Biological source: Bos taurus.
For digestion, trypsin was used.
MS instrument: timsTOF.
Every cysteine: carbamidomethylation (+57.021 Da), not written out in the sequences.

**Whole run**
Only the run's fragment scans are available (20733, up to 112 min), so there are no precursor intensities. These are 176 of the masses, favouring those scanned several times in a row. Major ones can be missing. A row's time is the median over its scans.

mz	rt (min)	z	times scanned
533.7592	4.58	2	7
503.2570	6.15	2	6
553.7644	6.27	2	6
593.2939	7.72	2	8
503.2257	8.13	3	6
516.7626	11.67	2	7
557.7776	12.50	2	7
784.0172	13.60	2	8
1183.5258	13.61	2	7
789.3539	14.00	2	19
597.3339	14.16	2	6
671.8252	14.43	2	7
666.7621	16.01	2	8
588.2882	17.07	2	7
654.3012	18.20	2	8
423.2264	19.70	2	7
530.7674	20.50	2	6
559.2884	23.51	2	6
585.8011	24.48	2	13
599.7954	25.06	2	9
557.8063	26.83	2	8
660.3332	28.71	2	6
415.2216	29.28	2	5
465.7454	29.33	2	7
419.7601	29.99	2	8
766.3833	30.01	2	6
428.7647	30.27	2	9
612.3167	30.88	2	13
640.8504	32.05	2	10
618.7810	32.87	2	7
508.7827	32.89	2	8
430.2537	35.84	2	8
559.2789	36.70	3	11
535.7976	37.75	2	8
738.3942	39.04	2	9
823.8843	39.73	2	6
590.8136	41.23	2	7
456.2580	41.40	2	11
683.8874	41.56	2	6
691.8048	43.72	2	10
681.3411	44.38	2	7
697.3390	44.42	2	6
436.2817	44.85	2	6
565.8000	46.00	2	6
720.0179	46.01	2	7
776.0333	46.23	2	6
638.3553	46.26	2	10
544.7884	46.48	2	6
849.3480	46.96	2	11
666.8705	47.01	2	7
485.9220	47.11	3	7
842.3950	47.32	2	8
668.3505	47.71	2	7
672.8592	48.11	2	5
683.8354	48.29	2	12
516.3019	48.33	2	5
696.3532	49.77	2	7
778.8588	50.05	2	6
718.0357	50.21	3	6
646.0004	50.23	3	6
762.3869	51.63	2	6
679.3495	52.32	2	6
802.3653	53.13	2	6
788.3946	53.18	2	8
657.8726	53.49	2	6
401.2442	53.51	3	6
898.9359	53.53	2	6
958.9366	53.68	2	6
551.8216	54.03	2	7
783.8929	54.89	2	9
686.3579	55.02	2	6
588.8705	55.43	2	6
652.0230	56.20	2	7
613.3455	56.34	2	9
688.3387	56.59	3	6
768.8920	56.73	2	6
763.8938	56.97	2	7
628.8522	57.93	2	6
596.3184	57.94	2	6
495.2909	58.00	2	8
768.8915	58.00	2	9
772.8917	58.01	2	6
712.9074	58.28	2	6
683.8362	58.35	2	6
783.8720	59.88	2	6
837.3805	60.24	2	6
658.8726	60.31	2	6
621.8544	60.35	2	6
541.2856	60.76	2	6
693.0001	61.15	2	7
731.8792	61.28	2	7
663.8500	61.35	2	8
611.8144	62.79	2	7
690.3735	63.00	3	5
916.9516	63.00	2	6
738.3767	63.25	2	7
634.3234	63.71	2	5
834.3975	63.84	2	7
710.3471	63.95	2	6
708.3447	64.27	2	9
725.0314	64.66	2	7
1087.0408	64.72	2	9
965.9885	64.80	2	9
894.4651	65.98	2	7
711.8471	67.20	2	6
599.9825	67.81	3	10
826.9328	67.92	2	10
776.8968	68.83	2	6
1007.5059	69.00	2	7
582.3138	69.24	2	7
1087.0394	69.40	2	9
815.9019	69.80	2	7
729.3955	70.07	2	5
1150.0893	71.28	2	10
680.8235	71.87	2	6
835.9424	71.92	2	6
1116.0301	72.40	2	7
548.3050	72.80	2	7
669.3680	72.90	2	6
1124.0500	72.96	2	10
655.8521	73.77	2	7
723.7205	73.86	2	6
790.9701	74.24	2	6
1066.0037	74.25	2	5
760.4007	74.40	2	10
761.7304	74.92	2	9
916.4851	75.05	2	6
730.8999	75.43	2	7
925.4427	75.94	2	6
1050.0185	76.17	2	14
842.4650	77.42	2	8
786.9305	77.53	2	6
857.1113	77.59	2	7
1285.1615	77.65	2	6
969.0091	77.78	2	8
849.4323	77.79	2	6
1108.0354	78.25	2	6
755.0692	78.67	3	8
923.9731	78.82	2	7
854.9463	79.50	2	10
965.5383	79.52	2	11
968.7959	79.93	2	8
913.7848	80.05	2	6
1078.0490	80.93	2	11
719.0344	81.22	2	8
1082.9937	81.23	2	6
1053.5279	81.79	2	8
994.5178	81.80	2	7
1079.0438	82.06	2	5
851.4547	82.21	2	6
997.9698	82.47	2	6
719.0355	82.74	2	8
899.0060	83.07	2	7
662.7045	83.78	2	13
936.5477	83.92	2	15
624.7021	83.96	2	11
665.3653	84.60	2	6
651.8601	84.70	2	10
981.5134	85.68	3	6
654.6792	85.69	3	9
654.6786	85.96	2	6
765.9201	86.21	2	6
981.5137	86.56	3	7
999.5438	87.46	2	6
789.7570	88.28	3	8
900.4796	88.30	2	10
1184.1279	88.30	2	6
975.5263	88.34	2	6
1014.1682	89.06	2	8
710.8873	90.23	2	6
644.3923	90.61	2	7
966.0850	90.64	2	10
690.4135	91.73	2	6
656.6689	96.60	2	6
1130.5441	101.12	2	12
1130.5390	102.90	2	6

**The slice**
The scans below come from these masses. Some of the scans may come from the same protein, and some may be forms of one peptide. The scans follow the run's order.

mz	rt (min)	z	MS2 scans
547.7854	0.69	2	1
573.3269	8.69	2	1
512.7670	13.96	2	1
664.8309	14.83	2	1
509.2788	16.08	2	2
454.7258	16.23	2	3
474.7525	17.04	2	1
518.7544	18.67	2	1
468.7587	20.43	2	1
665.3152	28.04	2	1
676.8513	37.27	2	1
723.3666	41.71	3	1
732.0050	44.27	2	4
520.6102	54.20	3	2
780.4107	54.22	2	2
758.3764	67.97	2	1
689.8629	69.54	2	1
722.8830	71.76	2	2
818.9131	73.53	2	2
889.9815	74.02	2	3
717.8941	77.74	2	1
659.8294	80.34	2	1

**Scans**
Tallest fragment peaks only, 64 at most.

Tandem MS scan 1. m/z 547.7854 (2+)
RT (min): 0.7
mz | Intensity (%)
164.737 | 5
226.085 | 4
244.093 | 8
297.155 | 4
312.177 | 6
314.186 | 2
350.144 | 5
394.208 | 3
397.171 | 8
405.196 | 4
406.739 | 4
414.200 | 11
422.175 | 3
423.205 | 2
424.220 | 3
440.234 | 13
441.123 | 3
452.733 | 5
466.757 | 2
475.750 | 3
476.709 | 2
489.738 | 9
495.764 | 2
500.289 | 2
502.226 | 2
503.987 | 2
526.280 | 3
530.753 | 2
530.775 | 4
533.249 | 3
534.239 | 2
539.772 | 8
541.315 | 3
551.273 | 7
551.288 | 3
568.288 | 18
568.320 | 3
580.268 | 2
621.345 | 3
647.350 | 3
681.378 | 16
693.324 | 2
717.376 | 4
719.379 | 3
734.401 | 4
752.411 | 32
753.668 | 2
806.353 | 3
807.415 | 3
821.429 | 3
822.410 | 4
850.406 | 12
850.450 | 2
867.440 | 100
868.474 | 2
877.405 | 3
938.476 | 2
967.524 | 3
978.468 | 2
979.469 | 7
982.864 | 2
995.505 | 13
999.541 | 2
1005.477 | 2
ID: VQDAIQQHR - 99%
From: ATPase family AAA domain-containing protein 3 (ATAD3, A7YWC4)
Peak labels:
internal-QD 244.09
y2 312.18
b4-NH3 397.17
b4 414.20
y3-NH3 423.21
y3 440.23
y8-NH3++ 489.74
y4-NH3 551.27
y4 568.29
y5 681.38
y6 752.41
y7-NH3 850.41
y7 867.44
y8-NH3 978.47
y8 995.51

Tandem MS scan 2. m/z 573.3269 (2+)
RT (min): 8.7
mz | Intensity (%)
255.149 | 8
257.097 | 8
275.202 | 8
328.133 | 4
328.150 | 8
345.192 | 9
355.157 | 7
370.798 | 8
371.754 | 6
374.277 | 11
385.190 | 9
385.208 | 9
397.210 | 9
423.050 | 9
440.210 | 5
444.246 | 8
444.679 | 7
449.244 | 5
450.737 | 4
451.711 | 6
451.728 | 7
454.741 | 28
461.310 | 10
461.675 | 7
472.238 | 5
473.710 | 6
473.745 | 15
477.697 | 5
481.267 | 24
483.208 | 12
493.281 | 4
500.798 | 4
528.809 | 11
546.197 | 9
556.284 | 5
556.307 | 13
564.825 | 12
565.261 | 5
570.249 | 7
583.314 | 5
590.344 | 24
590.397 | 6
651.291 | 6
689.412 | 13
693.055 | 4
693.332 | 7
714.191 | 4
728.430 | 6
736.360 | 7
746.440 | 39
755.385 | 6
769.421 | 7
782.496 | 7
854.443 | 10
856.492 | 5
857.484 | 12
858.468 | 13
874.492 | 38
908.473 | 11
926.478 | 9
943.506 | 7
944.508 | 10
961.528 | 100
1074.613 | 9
ID: ALSQGVESVKK - 99%
From: Mitochondrial import inner membrane translocase subunit TIM44 (TIMM44, E1B844)
Peak labels:
y3 374.28
b5-NH3 440.21
internal-ESVK 444.25
y4 461.31
y9++ 481.27
y10-H2O++ 528.81
b6 556.31
precursor-NH3++ 564.83
y5 590.34
y6 689.41
y7-H2O 728.43
y7 746.44
y8-H2O 856.49
y8-NH3 857.48
y8 874.49
y9-H2O 943.51
y9-NH3 944.51
y9 961.53
y10 1074.61

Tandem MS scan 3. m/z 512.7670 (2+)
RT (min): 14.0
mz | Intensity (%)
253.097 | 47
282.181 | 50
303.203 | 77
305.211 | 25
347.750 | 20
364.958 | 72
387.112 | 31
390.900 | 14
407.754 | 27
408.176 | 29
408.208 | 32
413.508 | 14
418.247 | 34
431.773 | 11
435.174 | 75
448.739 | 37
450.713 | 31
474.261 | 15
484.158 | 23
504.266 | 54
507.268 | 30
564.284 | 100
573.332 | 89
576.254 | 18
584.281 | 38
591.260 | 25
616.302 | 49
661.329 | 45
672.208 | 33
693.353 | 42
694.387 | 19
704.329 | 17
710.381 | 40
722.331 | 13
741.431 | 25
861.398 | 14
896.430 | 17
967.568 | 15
ID: QWHVGNVGK - 99%
From: NACHT domain-containing protein (A0A3Q1MRD1)
Peak labels:
y3 303.20
b3-NH3 435.17
y8++ 448.74
y5 474.26
precursor-NH3++ 504.27
y6 573.33
b5-NH3 591.26
y7-NH3 693.35
b6-H2O 704.33
y7 710.38
b6 722.33
b8-NH3 861.40

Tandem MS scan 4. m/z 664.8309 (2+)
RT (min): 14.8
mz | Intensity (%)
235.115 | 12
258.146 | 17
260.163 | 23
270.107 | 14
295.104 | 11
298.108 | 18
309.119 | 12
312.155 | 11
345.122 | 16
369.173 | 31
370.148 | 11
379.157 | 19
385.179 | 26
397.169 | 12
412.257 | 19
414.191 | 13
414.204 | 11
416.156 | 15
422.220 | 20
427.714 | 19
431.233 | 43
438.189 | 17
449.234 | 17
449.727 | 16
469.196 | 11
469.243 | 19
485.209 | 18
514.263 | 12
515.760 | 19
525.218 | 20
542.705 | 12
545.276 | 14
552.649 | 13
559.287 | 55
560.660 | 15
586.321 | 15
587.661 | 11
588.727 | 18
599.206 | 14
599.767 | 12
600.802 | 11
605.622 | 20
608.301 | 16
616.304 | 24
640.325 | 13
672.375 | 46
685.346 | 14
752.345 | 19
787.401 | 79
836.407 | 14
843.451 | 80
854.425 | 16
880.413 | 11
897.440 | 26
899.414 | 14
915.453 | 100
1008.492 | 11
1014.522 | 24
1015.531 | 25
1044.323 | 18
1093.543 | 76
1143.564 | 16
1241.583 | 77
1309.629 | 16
ID: GQEVQDLQQQR - 98%
From: Golgin A2 (GOLGA2, A0A3Q1LTM9)
Peak labels:
internal-QQQ 385.18
b4-NH3 397.17
b4 414.19
y3-NH3 414.20
y3 431.23
y7-H2O++ 449.23
b5-NH3 525.22
y4 559.29
y5 672.38
b7-H2O 752.35
y6 787.40
b8-H2O 880.41
y7-H2O 897.44
y7 915.45
y8 1014.52
y8 isotope 1015.53
y9 1143.56

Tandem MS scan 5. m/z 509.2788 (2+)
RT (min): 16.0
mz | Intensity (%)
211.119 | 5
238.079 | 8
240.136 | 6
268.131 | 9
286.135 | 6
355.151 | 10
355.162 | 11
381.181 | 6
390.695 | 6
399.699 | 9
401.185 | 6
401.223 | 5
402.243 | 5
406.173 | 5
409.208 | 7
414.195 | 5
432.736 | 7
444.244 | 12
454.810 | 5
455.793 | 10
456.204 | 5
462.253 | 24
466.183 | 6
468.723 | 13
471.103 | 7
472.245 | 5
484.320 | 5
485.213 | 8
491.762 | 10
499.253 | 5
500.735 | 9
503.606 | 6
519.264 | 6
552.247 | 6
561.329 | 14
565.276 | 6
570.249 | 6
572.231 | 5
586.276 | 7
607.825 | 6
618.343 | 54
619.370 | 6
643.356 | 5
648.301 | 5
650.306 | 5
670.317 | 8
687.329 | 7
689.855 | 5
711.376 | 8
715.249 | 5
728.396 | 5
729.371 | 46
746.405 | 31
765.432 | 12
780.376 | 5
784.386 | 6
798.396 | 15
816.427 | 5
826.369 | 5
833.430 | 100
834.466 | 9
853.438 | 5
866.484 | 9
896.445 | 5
Relative to scan 2, the neutral mass is about 128.10 Da lighter. Shifted by that mass: that scan's y5 to 462.25 (y4 here), y6 to 561.33 (y5 here), y7 to 618.34 (y6 here), y8 to 746.41 (y7 here), y9 to 833.43 (y8 here).
ID: ALSQGVESVK - 99%
From: Mitochondrial import inner membrane translocase subunit TIM44 (TIMM44, E1B844)
Peak labels:
internal-QGVE 414.20
y4-H2O 444.24
y4 462.25
y5 561.33
y6 618.34
y7-H2O 728.40
y7-NH3 729.37
y7 746.41
y8 833.43
b9-H2O 853.44

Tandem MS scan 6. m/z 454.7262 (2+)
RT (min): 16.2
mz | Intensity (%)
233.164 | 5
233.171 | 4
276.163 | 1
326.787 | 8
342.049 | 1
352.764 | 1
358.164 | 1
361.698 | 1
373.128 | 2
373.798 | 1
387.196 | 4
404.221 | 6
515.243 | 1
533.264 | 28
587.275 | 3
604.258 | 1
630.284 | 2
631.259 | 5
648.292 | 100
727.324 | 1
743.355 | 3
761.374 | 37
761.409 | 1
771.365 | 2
ID: FQDEKNK - 25%
From: Solute carrier family 16 member 10 (SLC16A10, F1MEU4), if the peptide is right
Peak labels:
b5-H2O 630.28
b5 648.29
y6-H2O 743.36
y6 761.37

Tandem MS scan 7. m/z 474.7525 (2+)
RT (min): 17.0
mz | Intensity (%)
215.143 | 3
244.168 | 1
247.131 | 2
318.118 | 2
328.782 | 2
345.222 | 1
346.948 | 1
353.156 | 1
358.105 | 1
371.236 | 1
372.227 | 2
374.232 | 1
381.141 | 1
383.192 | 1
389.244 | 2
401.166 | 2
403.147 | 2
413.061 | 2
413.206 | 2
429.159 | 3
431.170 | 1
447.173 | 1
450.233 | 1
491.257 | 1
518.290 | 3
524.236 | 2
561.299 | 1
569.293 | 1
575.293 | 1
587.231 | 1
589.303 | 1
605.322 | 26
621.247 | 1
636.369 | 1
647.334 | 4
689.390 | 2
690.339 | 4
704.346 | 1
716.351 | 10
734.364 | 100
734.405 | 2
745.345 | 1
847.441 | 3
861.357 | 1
ID: TIESETLR - 99%
From: Mitochondrial import inner membrane translocase subunit TIM44 (TIMM44, E1B844)
Peak labels:
b2 215.14
y3-H2O 371.24
y3-NH3 372.23
y3 389.24
b4-H2O 413.21
internal-ESET 447.17
y4 518.29
y5 605.32
y6-H2O 716.35
y6 734.36
y7 847.44

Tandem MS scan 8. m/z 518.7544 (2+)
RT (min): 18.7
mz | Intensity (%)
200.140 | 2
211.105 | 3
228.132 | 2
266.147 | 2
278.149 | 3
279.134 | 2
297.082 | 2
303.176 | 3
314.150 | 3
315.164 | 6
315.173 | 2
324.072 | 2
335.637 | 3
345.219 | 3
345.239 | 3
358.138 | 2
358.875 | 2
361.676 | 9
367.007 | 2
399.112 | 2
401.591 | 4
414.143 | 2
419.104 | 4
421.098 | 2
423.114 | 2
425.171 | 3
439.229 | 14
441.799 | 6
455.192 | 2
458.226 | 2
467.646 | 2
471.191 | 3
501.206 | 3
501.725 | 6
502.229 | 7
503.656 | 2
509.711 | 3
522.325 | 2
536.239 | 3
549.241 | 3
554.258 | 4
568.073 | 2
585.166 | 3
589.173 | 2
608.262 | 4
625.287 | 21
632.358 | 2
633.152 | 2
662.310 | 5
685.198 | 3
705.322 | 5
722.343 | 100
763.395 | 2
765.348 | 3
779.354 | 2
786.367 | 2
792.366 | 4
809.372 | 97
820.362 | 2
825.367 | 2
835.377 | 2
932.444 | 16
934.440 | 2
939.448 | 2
ID: NISPADTYR - 99%
From: NACHT domain-containing protein (A0A3Q1MRD1)
Peak labels:
a2 200.14
b2-NH3 211.11
b2 228.13
b3 315.16
y6++ 361.68
y3 439.23
y4-H2O 536.24
y4 554.26
y5-NH3 608.26
y5 625.29
y6-NH3 705.32
y6 722.34
y7 809.37

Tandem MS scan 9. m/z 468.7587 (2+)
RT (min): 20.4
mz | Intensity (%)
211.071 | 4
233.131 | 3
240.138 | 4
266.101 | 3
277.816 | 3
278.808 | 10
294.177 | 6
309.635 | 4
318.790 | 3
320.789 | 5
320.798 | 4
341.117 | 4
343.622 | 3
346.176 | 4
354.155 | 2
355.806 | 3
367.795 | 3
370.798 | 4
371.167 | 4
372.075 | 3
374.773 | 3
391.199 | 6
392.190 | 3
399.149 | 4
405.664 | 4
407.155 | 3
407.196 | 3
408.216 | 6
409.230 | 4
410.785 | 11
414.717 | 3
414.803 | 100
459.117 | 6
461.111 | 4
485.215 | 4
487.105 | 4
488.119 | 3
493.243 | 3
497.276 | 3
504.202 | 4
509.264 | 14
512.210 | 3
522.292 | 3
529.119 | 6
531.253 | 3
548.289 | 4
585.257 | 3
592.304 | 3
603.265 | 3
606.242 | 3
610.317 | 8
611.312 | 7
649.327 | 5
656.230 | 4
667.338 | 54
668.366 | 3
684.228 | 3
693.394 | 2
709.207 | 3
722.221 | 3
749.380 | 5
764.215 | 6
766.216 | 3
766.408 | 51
ID: AVVGTTNFK - 99%
From: Transferrin receptor protein 1 (TFRC, A0AAA9U1C1)
Peak labels:
y2 294.18
y3-NH3 391.20
y4 509.26
y5-H2O 592.30
y5 610.32
y6-H2O 649.33
y6 667.34
y7-NH3 749.38
y7 766.41

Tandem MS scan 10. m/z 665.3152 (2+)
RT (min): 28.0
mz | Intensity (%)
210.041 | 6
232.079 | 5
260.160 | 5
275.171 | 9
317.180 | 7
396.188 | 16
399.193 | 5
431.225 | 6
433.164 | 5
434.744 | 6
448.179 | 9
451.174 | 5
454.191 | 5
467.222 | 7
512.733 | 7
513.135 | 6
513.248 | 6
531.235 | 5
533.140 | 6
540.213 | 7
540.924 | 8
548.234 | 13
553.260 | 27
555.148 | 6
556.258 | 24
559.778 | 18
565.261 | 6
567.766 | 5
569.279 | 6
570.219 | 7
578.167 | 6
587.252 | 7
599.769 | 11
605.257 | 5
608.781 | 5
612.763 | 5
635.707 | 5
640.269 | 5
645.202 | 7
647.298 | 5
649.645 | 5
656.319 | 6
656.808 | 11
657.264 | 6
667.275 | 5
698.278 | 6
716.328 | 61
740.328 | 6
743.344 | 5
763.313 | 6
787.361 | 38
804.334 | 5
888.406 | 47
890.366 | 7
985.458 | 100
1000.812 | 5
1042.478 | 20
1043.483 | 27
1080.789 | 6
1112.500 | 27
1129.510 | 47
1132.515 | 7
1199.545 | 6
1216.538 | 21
ID: LSSGPTAYDYAGK - 99%
From: Cytochrome c oxidase subunit 7A2-like, mitochondrial (COX7A2L, Q3T061)
Peak labels:
a3 260.16
y3 275.17
y10-H2O++ 512.73
internal-PTAYD 548.23
y5 553.26
y11-H2O++ 556.26
y11++ 565.26
y12-H2O++ 599.77
y12++ 608.78
precursor-H2O++ 656.32
precursor-NH3++ 656.81
y6 716.33
y7 787.36
y8 888.41
y9 985.46
y10 1042.48
y11-NH3 1112.50
y11 1129.51
y12 1216.54

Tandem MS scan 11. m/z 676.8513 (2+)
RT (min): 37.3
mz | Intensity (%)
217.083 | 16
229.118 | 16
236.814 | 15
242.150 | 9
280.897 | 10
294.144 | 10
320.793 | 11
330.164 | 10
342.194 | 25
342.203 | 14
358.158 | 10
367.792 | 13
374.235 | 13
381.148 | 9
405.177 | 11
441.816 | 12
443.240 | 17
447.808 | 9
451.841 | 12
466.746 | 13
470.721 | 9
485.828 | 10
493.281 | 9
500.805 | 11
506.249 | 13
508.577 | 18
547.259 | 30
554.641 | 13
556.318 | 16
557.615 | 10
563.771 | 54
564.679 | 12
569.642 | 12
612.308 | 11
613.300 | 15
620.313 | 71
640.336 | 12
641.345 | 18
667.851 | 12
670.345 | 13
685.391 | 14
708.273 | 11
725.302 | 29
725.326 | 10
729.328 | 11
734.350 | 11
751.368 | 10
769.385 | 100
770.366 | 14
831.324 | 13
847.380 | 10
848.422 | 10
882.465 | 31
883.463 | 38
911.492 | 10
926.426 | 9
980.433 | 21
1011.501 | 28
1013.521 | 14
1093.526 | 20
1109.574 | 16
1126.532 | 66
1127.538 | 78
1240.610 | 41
ID: ILDEIEEHNIK - 99%
From: Septin-2 (SEPTIN2, Q2NKY7)
Peak labels:
b3 342.20
internal-LDE 358.16
y3 374.24
internal-EHN 381.15
y8++ 506.25
b9++ 547.26
y9++ 563.77
y10++ 620.31
y5 640.34
precursor-H2O++ 667.85
y6-H2O 751.37
y6 769.39
y7 882.47
y8 1011.50
b9 1093.53
y9 1126.53
y9 isotope 1127.54

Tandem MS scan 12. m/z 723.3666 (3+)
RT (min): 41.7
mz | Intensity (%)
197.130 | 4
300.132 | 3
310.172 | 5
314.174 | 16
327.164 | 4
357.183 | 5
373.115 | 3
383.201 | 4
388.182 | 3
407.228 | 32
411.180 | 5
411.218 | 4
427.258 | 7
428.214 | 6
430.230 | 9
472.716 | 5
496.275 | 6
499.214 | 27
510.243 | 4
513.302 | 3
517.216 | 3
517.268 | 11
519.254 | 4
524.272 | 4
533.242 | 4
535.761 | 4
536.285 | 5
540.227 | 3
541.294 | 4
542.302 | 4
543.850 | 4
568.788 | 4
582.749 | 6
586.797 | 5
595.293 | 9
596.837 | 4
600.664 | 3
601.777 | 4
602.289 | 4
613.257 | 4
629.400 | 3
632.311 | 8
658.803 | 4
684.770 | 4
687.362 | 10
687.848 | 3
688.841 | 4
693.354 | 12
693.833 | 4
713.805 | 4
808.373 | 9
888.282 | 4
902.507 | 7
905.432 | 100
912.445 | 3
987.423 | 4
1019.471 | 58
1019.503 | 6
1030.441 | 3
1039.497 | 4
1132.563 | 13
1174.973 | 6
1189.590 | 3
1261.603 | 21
ID: unassigned

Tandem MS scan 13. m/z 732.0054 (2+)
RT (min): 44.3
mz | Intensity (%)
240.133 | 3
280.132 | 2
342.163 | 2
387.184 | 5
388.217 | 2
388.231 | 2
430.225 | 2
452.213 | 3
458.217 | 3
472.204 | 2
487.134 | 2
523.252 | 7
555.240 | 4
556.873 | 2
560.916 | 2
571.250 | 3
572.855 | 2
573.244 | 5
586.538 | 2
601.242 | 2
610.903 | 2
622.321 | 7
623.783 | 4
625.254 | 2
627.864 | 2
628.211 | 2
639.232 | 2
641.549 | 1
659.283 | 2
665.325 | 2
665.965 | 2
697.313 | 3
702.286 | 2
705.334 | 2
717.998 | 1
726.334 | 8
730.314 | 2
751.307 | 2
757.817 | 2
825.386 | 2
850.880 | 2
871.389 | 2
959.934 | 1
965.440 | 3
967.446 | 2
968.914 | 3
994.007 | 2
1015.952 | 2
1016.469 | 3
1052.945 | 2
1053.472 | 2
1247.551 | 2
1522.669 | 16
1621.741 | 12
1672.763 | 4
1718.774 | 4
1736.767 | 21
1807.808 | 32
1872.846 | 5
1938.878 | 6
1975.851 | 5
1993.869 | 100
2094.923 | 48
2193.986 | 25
ID: unidentified

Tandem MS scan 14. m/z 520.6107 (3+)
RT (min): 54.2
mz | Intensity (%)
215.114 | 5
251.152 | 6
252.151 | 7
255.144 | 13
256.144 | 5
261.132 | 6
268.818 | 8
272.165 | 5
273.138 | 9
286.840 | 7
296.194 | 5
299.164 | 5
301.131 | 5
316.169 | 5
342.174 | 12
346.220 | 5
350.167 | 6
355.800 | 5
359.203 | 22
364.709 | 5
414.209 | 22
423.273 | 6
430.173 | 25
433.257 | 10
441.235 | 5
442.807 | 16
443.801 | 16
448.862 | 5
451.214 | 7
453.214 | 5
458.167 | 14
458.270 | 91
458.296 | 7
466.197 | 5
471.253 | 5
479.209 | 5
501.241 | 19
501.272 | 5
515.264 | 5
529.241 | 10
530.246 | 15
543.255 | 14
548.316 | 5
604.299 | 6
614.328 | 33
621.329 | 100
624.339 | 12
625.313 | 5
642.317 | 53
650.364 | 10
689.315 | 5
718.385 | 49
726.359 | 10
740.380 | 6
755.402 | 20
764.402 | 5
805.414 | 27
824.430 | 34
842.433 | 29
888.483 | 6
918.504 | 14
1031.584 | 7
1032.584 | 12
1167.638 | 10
ID: VEYHLLSPYVSPR - 99%
From: Transferrin receptor protein 1 (TFRC, A0AAA9U1C1)
Peak labels:
internal-HL 251.15
y2-NH3 255.14
internal-YH 301.13
y3-NH3 342.17
internal-YVS 350.17
y3 359.20
internal-YHL 414.21
internal-EYH 430.17
y4 458.27
a4 501.24
b4 529.24
internal-EYHL 543.26
y5-NH3 604.30
a5 614.33
y5 621.33
b5 642.32
y6 718.39
b6 755.40
y7 805.41
b7-H2O 824.43
b7 842.43
y8 918.50
y9 1031.58

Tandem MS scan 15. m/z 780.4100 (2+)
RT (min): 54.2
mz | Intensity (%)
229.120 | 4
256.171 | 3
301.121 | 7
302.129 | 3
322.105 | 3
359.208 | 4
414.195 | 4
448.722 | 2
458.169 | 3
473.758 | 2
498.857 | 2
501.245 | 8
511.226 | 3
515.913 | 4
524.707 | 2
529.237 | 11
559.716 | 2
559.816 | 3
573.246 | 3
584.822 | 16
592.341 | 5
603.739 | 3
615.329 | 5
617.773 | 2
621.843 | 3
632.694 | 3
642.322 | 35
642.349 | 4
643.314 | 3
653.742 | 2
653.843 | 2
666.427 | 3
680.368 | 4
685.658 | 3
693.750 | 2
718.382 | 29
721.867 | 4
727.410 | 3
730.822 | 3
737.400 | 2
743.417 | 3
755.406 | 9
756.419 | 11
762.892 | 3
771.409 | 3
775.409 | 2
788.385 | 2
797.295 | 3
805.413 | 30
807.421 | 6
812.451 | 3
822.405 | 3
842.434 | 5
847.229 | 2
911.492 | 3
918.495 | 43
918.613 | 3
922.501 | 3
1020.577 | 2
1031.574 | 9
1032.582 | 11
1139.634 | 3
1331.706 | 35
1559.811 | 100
The same neutral mass as scan 14, in a different charge state and at about the same time. Shared peaks include scan 14's b5, b6, b7, y3, y6, y7, y8 and y9.
ID: VEYHLLSPYVSPR - 99%
From: Transferrin receptor protein 1 (TFRC, A0AAA9U1C1)
Peak labels:
b2 229.12
y3 359.21
a4 501.25
b4-H2O 511.23
b4 529.24
y10++ 584.82
b5 642.32
y6 718.38
y12-H2O++ 721.87
a6 727.41
b6-H2O 737.40
b6 755.41
precursor-H2O++ 771.41
y7-NH3 788.39
y7 805.41
b7 842.43
y8 918.50
y9 1031.57
y9 isotope 1032.58
y11 1331.71
precursor 1559.81

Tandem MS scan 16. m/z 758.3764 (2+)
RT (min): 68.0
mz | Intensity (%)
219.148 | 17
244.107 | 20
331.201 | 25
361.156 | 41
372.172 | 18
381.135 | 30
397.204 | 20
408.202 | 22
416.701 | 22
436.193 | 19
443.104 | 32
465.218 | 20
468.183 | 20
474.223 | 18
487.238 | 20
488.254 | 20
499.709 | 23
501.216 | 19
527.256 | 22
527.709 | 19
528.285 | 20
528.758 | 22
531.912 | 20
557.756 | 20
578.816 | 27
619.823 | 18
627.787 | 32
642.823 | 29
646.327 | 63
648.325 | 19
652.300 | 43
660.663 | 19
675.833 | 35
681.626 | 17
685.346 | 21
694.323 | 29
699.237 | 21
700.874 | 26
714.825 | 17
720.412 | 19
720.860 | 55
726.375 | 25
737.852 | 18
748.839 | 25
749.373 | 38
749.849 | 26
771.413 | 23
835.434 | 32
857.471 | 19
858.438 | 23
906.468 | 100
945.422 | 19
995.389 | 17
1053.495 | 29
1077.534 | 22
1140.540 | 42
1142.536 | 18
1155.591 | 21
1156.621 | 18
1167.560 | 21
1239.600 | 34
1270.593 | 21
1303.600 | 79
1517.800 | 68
ID: VIYSM(+15.99)ADDGLLFR - 99%
From: Cationic amino acid transporter C-terminal domain-containing protein (LOC504861, G3X758)
Peak labels:
y9++ 527.26
y11++ 652.30
y6 720.41
precursor-CH4SO++ 726.38
precursor-H2O++ 749.37
y7 835.43
y8 906.47
y9 1053.50
y10 1140.54
y11-CH4SO 1239.60
y11 1303.60

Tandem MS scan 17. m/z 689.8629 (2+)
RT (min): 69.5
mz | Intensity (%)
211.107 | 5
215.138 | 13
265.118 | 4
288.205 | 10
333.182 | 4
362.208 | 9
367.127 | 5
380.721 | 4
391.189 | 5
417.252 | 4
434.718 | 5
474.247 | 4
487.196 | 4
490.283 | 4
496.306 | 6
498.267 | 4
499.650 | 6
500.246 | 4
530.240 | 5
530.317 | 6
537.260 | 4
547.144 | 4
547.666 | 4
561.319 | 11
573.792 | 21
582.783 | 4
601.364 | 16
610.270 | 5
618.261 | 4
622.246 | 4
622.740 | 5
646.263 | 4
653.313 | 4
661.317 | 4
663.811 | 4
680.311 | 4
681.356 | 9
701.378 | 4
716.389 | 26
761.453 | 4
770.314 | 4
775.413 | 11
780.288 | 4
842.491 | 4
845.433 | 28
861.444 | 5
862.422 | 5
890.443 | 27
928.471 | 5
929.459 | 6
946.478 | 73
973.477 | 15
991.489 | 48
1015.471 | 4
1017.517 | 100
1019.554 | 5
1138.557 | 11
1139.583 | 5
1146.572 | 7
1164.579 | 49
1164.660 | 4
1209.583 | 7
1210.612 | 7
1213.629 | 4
ID: TLFATEDALEIR - 99%
From: Unconventional myosin-Ic (MYO1C, Q27966)
Peak labels:
b2 215.14
y2 288.21
b3 362.21
y10-H2O++ 573.79
y5 601.36
precursor-NH3++ 681.36
y6 716.39
y7 845.43
y8-H2O 928.47
y8-NH3 929.46
y8 946.48
y9 1017.52
y10-H2O 1146.57
y10 1164.58
Probable co-eluting peptide: GLAFTDVDVDSIK/2 at m/z 690.35, with y5 561.32, y7 775.41, y8 890.44, y9 991.49, y10 1138.56

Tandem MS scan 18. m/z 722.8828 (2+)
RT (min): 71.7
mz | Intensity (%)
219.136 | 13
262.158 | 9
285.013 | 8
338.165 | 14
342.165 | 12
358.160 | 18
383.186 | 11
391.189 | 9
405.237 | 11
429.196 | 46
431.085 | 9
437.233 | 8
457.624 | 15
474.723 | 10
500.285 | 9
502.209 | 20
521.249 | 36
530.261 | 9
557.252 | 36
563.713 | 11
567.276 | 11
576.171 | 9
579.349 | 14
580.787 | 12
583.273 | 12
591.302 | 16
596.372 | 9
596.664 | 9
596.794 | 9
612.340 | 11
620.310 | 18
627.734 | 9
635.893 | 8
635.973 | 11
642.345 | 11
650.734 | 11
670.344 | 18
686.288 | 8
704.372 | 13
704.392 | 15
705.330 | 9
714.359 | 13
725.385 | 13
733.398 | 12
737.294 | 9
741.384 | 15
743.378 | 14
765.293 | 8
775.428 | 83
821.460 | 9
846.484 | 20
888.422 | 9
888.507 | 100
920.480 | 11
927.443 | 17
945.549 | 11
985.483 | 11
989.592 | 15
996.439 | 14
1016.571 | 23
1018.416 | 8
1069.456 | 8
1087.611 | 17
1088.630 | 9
ID: DLEAQIAIVTESR - 99%
From: CDP-diacylglycerol--glycerol-3-phosphate 3-phosphatidyltransferase, mitochondrial (PGS1, Q2KJ28)
Peak labels:
b3 358.16
y3 391.19
b4 429.20
y9-NH3++ 500.29
b5 557.25
y5 591.30
a6 642.35
b6 670.34
y6 704.39
precursor-NH3++ 714.36
b7 741.38
y7 775.43
y8 888.51
y9 1016.57
y10 1087.61
Probable co-eluting peptide: SDIGEVILVGGMTR/2 at m/z 723.88, with b5 502.21, y5 521.25, y7 733.40, y8 846.48, y9 945.55

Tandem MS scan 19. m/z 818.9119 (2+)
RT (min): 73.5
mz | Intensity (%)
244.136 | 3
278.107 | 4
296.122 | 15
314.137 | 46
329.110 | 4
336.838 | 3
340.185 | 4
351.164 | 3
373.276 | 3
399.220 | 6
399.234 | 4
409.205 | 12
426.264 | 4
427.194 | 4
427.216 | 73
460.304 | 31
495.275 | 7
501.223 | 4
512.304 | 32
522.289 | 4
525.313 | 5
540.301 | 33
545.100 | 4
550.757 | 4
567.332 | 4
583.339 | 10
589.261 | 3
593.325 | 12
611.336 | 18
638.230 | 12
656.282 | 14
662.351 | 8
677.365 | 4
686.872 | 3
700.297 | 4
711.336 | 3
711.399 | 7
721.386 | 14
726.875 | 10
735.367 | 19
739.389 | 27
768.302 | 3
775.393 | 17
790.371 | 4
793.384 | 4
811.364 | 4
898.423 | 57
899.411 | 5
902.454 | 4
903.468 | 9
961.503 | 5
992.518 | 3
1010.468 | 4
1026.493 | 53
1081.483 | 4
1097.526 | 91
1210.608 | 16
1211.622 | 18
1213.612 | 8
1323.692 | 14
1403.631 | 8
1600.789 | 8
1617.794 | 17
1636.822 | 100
ID: SPELLAQYCDSLLK - 99%
From: Cullin-1 (LOC112446327, A0AAA9TP30)
Peak labels:
b3-H2O 296.12
b3 314.14
internal-PEL 340.19
y3 373.28
a4 399.22
b4-H2O 409.21
b4 427.22
y4 460.30
a5 512.30
b5-H2O 522.29
b5 540.30
a6 583.34
b6-H2O 593.33
b6 611.34
y11++ 662.35
a7 711.40
b7-H2O 721.39
y12++ 726.88
y6 735.37
b7 739.39
y13++ 775.39
y7 898.42
b8 902.45
y8 1026.49
y9 1097.53
y10 1210.61
y10 isotope 1211.62
y11 1323.69
precursor 1636.82

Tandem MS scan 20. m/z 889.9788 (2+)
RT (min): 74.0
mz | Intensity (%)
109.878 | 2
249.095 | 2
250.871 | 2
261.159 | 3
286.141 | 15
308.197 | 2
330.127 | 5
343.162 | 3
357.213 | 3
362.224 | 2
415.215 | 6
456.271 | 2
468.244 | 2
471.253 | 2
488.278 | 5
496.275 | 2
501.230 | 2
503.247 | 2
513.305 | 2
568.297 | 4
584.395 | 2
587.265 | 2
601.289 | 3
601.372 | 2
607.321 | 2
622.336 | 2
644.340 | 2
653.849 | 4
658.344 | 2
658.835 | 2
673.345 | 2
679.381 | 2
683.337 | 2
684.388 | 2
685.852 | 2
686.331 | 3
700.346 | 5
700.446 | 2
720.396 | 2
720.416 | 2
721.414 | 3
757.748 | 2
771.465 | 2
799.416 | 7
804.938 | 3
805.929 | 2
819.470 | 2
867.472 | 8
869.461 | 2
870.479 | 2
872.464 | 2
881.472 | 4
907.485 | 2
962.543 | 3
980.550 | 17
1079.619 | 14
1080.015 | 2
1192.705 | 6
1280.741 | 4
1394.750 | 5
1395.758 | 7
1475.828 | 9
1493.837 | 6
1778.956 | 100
ID: GLDVDSLVIEHIQVNK - 99%
From: Large ribosomal subunit protein uL22 (RPL17, Q3T025)
Peak labels:
y2 261.16
b3 286.14
internal-DVD 330.13
y4-NH3 471.25
y4 488.28
b6 587.27
y5 601.37
b7 700.35
b8 799.42
y14++ 804.94
y7 867.47
precursor-NH3++ 881.47
y8-H2O 962.54
y8 980.55
y9 1079.62
y10 1192.71
y12 1394.75
y12 isotope 1395.76
y13-H2O 1475.83
y13 1493.84
precursor 1778.96

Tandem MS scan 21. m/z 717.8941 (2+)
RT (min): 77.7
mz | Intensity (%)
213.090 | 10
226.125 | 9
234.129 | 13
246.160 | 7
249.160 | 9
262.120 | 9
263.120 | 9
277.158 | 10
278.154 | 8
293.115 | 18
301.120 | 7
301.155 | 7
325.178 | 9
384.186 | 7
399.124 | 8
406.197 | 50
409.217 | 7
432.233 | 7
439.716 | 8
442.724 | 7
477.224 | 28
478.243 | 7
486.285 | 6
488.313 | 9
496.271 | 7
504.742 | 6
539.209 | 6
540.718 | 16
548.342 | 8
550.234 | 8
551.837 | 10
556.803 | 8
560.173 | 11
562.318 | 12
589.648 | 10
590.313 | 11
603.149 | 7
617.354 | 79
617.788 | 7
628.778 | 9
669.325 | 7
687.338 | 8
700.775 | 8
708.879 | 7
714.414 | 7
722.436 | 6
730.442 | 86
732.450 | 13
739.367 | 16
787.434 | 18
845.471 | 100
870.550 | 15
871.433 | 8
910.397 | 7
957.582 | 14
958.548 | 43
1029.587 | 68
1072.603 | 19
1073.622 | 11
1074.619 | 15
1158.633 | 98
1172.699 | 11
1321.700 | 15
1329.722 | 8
ID: IYEALDISLIER - 99%
From: Arginine--tRNA ligase, cytoplasmic (RARS1, A7YW98)
Peak labels:
a2 249.16
b2 277.16
b3 406.20
a5 562.32
b5 590.31
y5 617.35
b6-H2O 687.34
precursor-H2O++ 708.88
y6 730.44
y7 845.47
y8 958.55
y9 1029.59
y10 1158.63
y11 1321.70

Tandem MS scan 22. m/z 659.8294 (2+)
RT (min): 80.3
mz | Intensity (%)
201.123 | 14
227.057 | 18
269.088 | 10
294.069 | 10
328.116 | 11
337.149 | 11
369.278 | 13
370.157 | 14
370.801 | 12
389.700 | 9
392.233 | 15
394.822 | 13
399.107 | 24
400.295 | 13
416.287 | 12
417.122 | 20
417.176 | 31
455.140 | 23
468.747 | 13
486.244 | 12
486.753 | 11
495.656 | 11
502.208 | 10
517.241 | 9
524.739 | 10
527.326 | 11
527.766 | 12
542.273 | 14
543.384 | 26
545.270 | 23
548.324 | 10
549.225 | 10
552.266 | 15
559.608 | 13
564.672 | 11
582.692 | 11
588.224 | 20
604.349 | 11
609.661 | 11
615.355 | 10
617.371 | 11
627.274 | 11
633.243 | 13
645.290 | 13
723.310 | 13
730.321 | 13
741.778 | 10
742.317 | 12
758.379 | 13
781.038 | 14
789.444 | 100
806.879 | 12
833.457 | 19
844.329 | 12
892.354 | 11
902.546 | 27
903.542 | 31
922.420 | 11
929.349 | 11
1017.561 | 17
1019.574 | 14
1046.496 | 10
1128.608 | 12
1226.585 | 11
ID: DGEDLMDIGILK - 90%
From: Cullin-1 (LOC112446327, A0AAA9TP30)
Peak labels:
b4-H2O 399.11
b4 417.12
internal-MDIG 417.18
y5 543.38
y7 789.44
y8 902.55
y8 isotope 903.54
y9 1017.56
y10-H2O 1128.61

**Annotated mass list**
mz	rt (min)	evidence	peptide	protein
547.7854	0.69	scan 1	VQDAIQQHR	ATAD3
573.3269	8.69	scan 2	ALSQGVESVKK	TIMM44
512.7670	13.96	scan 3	QWHVGNVGK	NACHT domain-containing protein (A0A3Q1MRD1)
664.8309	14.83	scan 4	GQEVQDLQQQR	GOLGA2
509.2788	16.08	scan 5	ALSQGVESVK	TIMM44
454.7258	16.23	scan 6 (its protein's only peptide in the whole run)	FQDEKNK (only a guess)	SLC16A10, if the peptide is right (rests on one peptide)
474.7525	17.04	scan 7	TIESETLR	TIMM44
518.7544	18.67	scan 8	NISPADTYR	NACHT domain-containing protein (A0A3Q1MRD1)
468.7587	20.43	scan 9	AVVGTTNFK	TFRC
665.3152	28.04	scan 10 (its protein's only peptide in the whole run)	LSSGPTAYDYAGK	COX7A2L (rests on one peptide)
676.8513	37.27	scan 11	ILDEIEEHNIK	SEPTIN2
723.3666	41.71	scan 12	unassigned	-
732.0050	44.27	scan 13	unassigned	-
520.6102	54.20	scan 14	VEYHLLSPYVSPR	TFRC
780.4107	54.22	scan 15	VEYHLLSPYVSPR	TFRC
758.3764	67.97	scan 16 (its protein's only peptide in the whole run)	VIYSM(+15.99)ADDGLLFR	Cationic amino acid transporter C-terminal domain-containing protein (G3X758) (rests on one peptide)
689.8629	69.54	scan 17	TLFATEDALEIR	MYO1C
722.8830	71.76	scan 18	DLEAQIAIVTESR	PGS1
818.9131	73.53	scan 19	SPELLAQYCDSLLK	Cullin-1 (A0AAA9TP30)
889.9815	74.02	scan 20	GLDVDSLVIEHIQVNK	RPL17
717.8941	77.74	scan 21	IYEALDISLIER	RARS1
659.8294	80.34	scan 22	DGEDLMDIGILK	Cullin-1 (A0AAA9TP30)

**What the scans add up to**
- Scans 2, 5 and 7: 3 peptides of Mitochondrial import inner membrane translocase subunit TIM44 (TIMM44, E1B844). These scans cover residues 108-115 and 180-190 of its 459 residues.
- Scans 3 and 8: 2 peptides of NACHT domain-containing protein (A0A3Q1MRD1). These scans cover residues 284-292 and 410-418 of its 735 residues.
- Scans 9, 14 and 15: 2 peptides of Transferrin receptor protein 1 (TFRC, A0AAA9U1C1). These scans cover residues 533-541 and 727-739 of its 806 residues.
- Scans 19 and 22: 2 peptides of Cullin-1 (LOC112446327, A0AAA9TP30). These scans cover residues 98-109 and 409-422 of its 767 residues.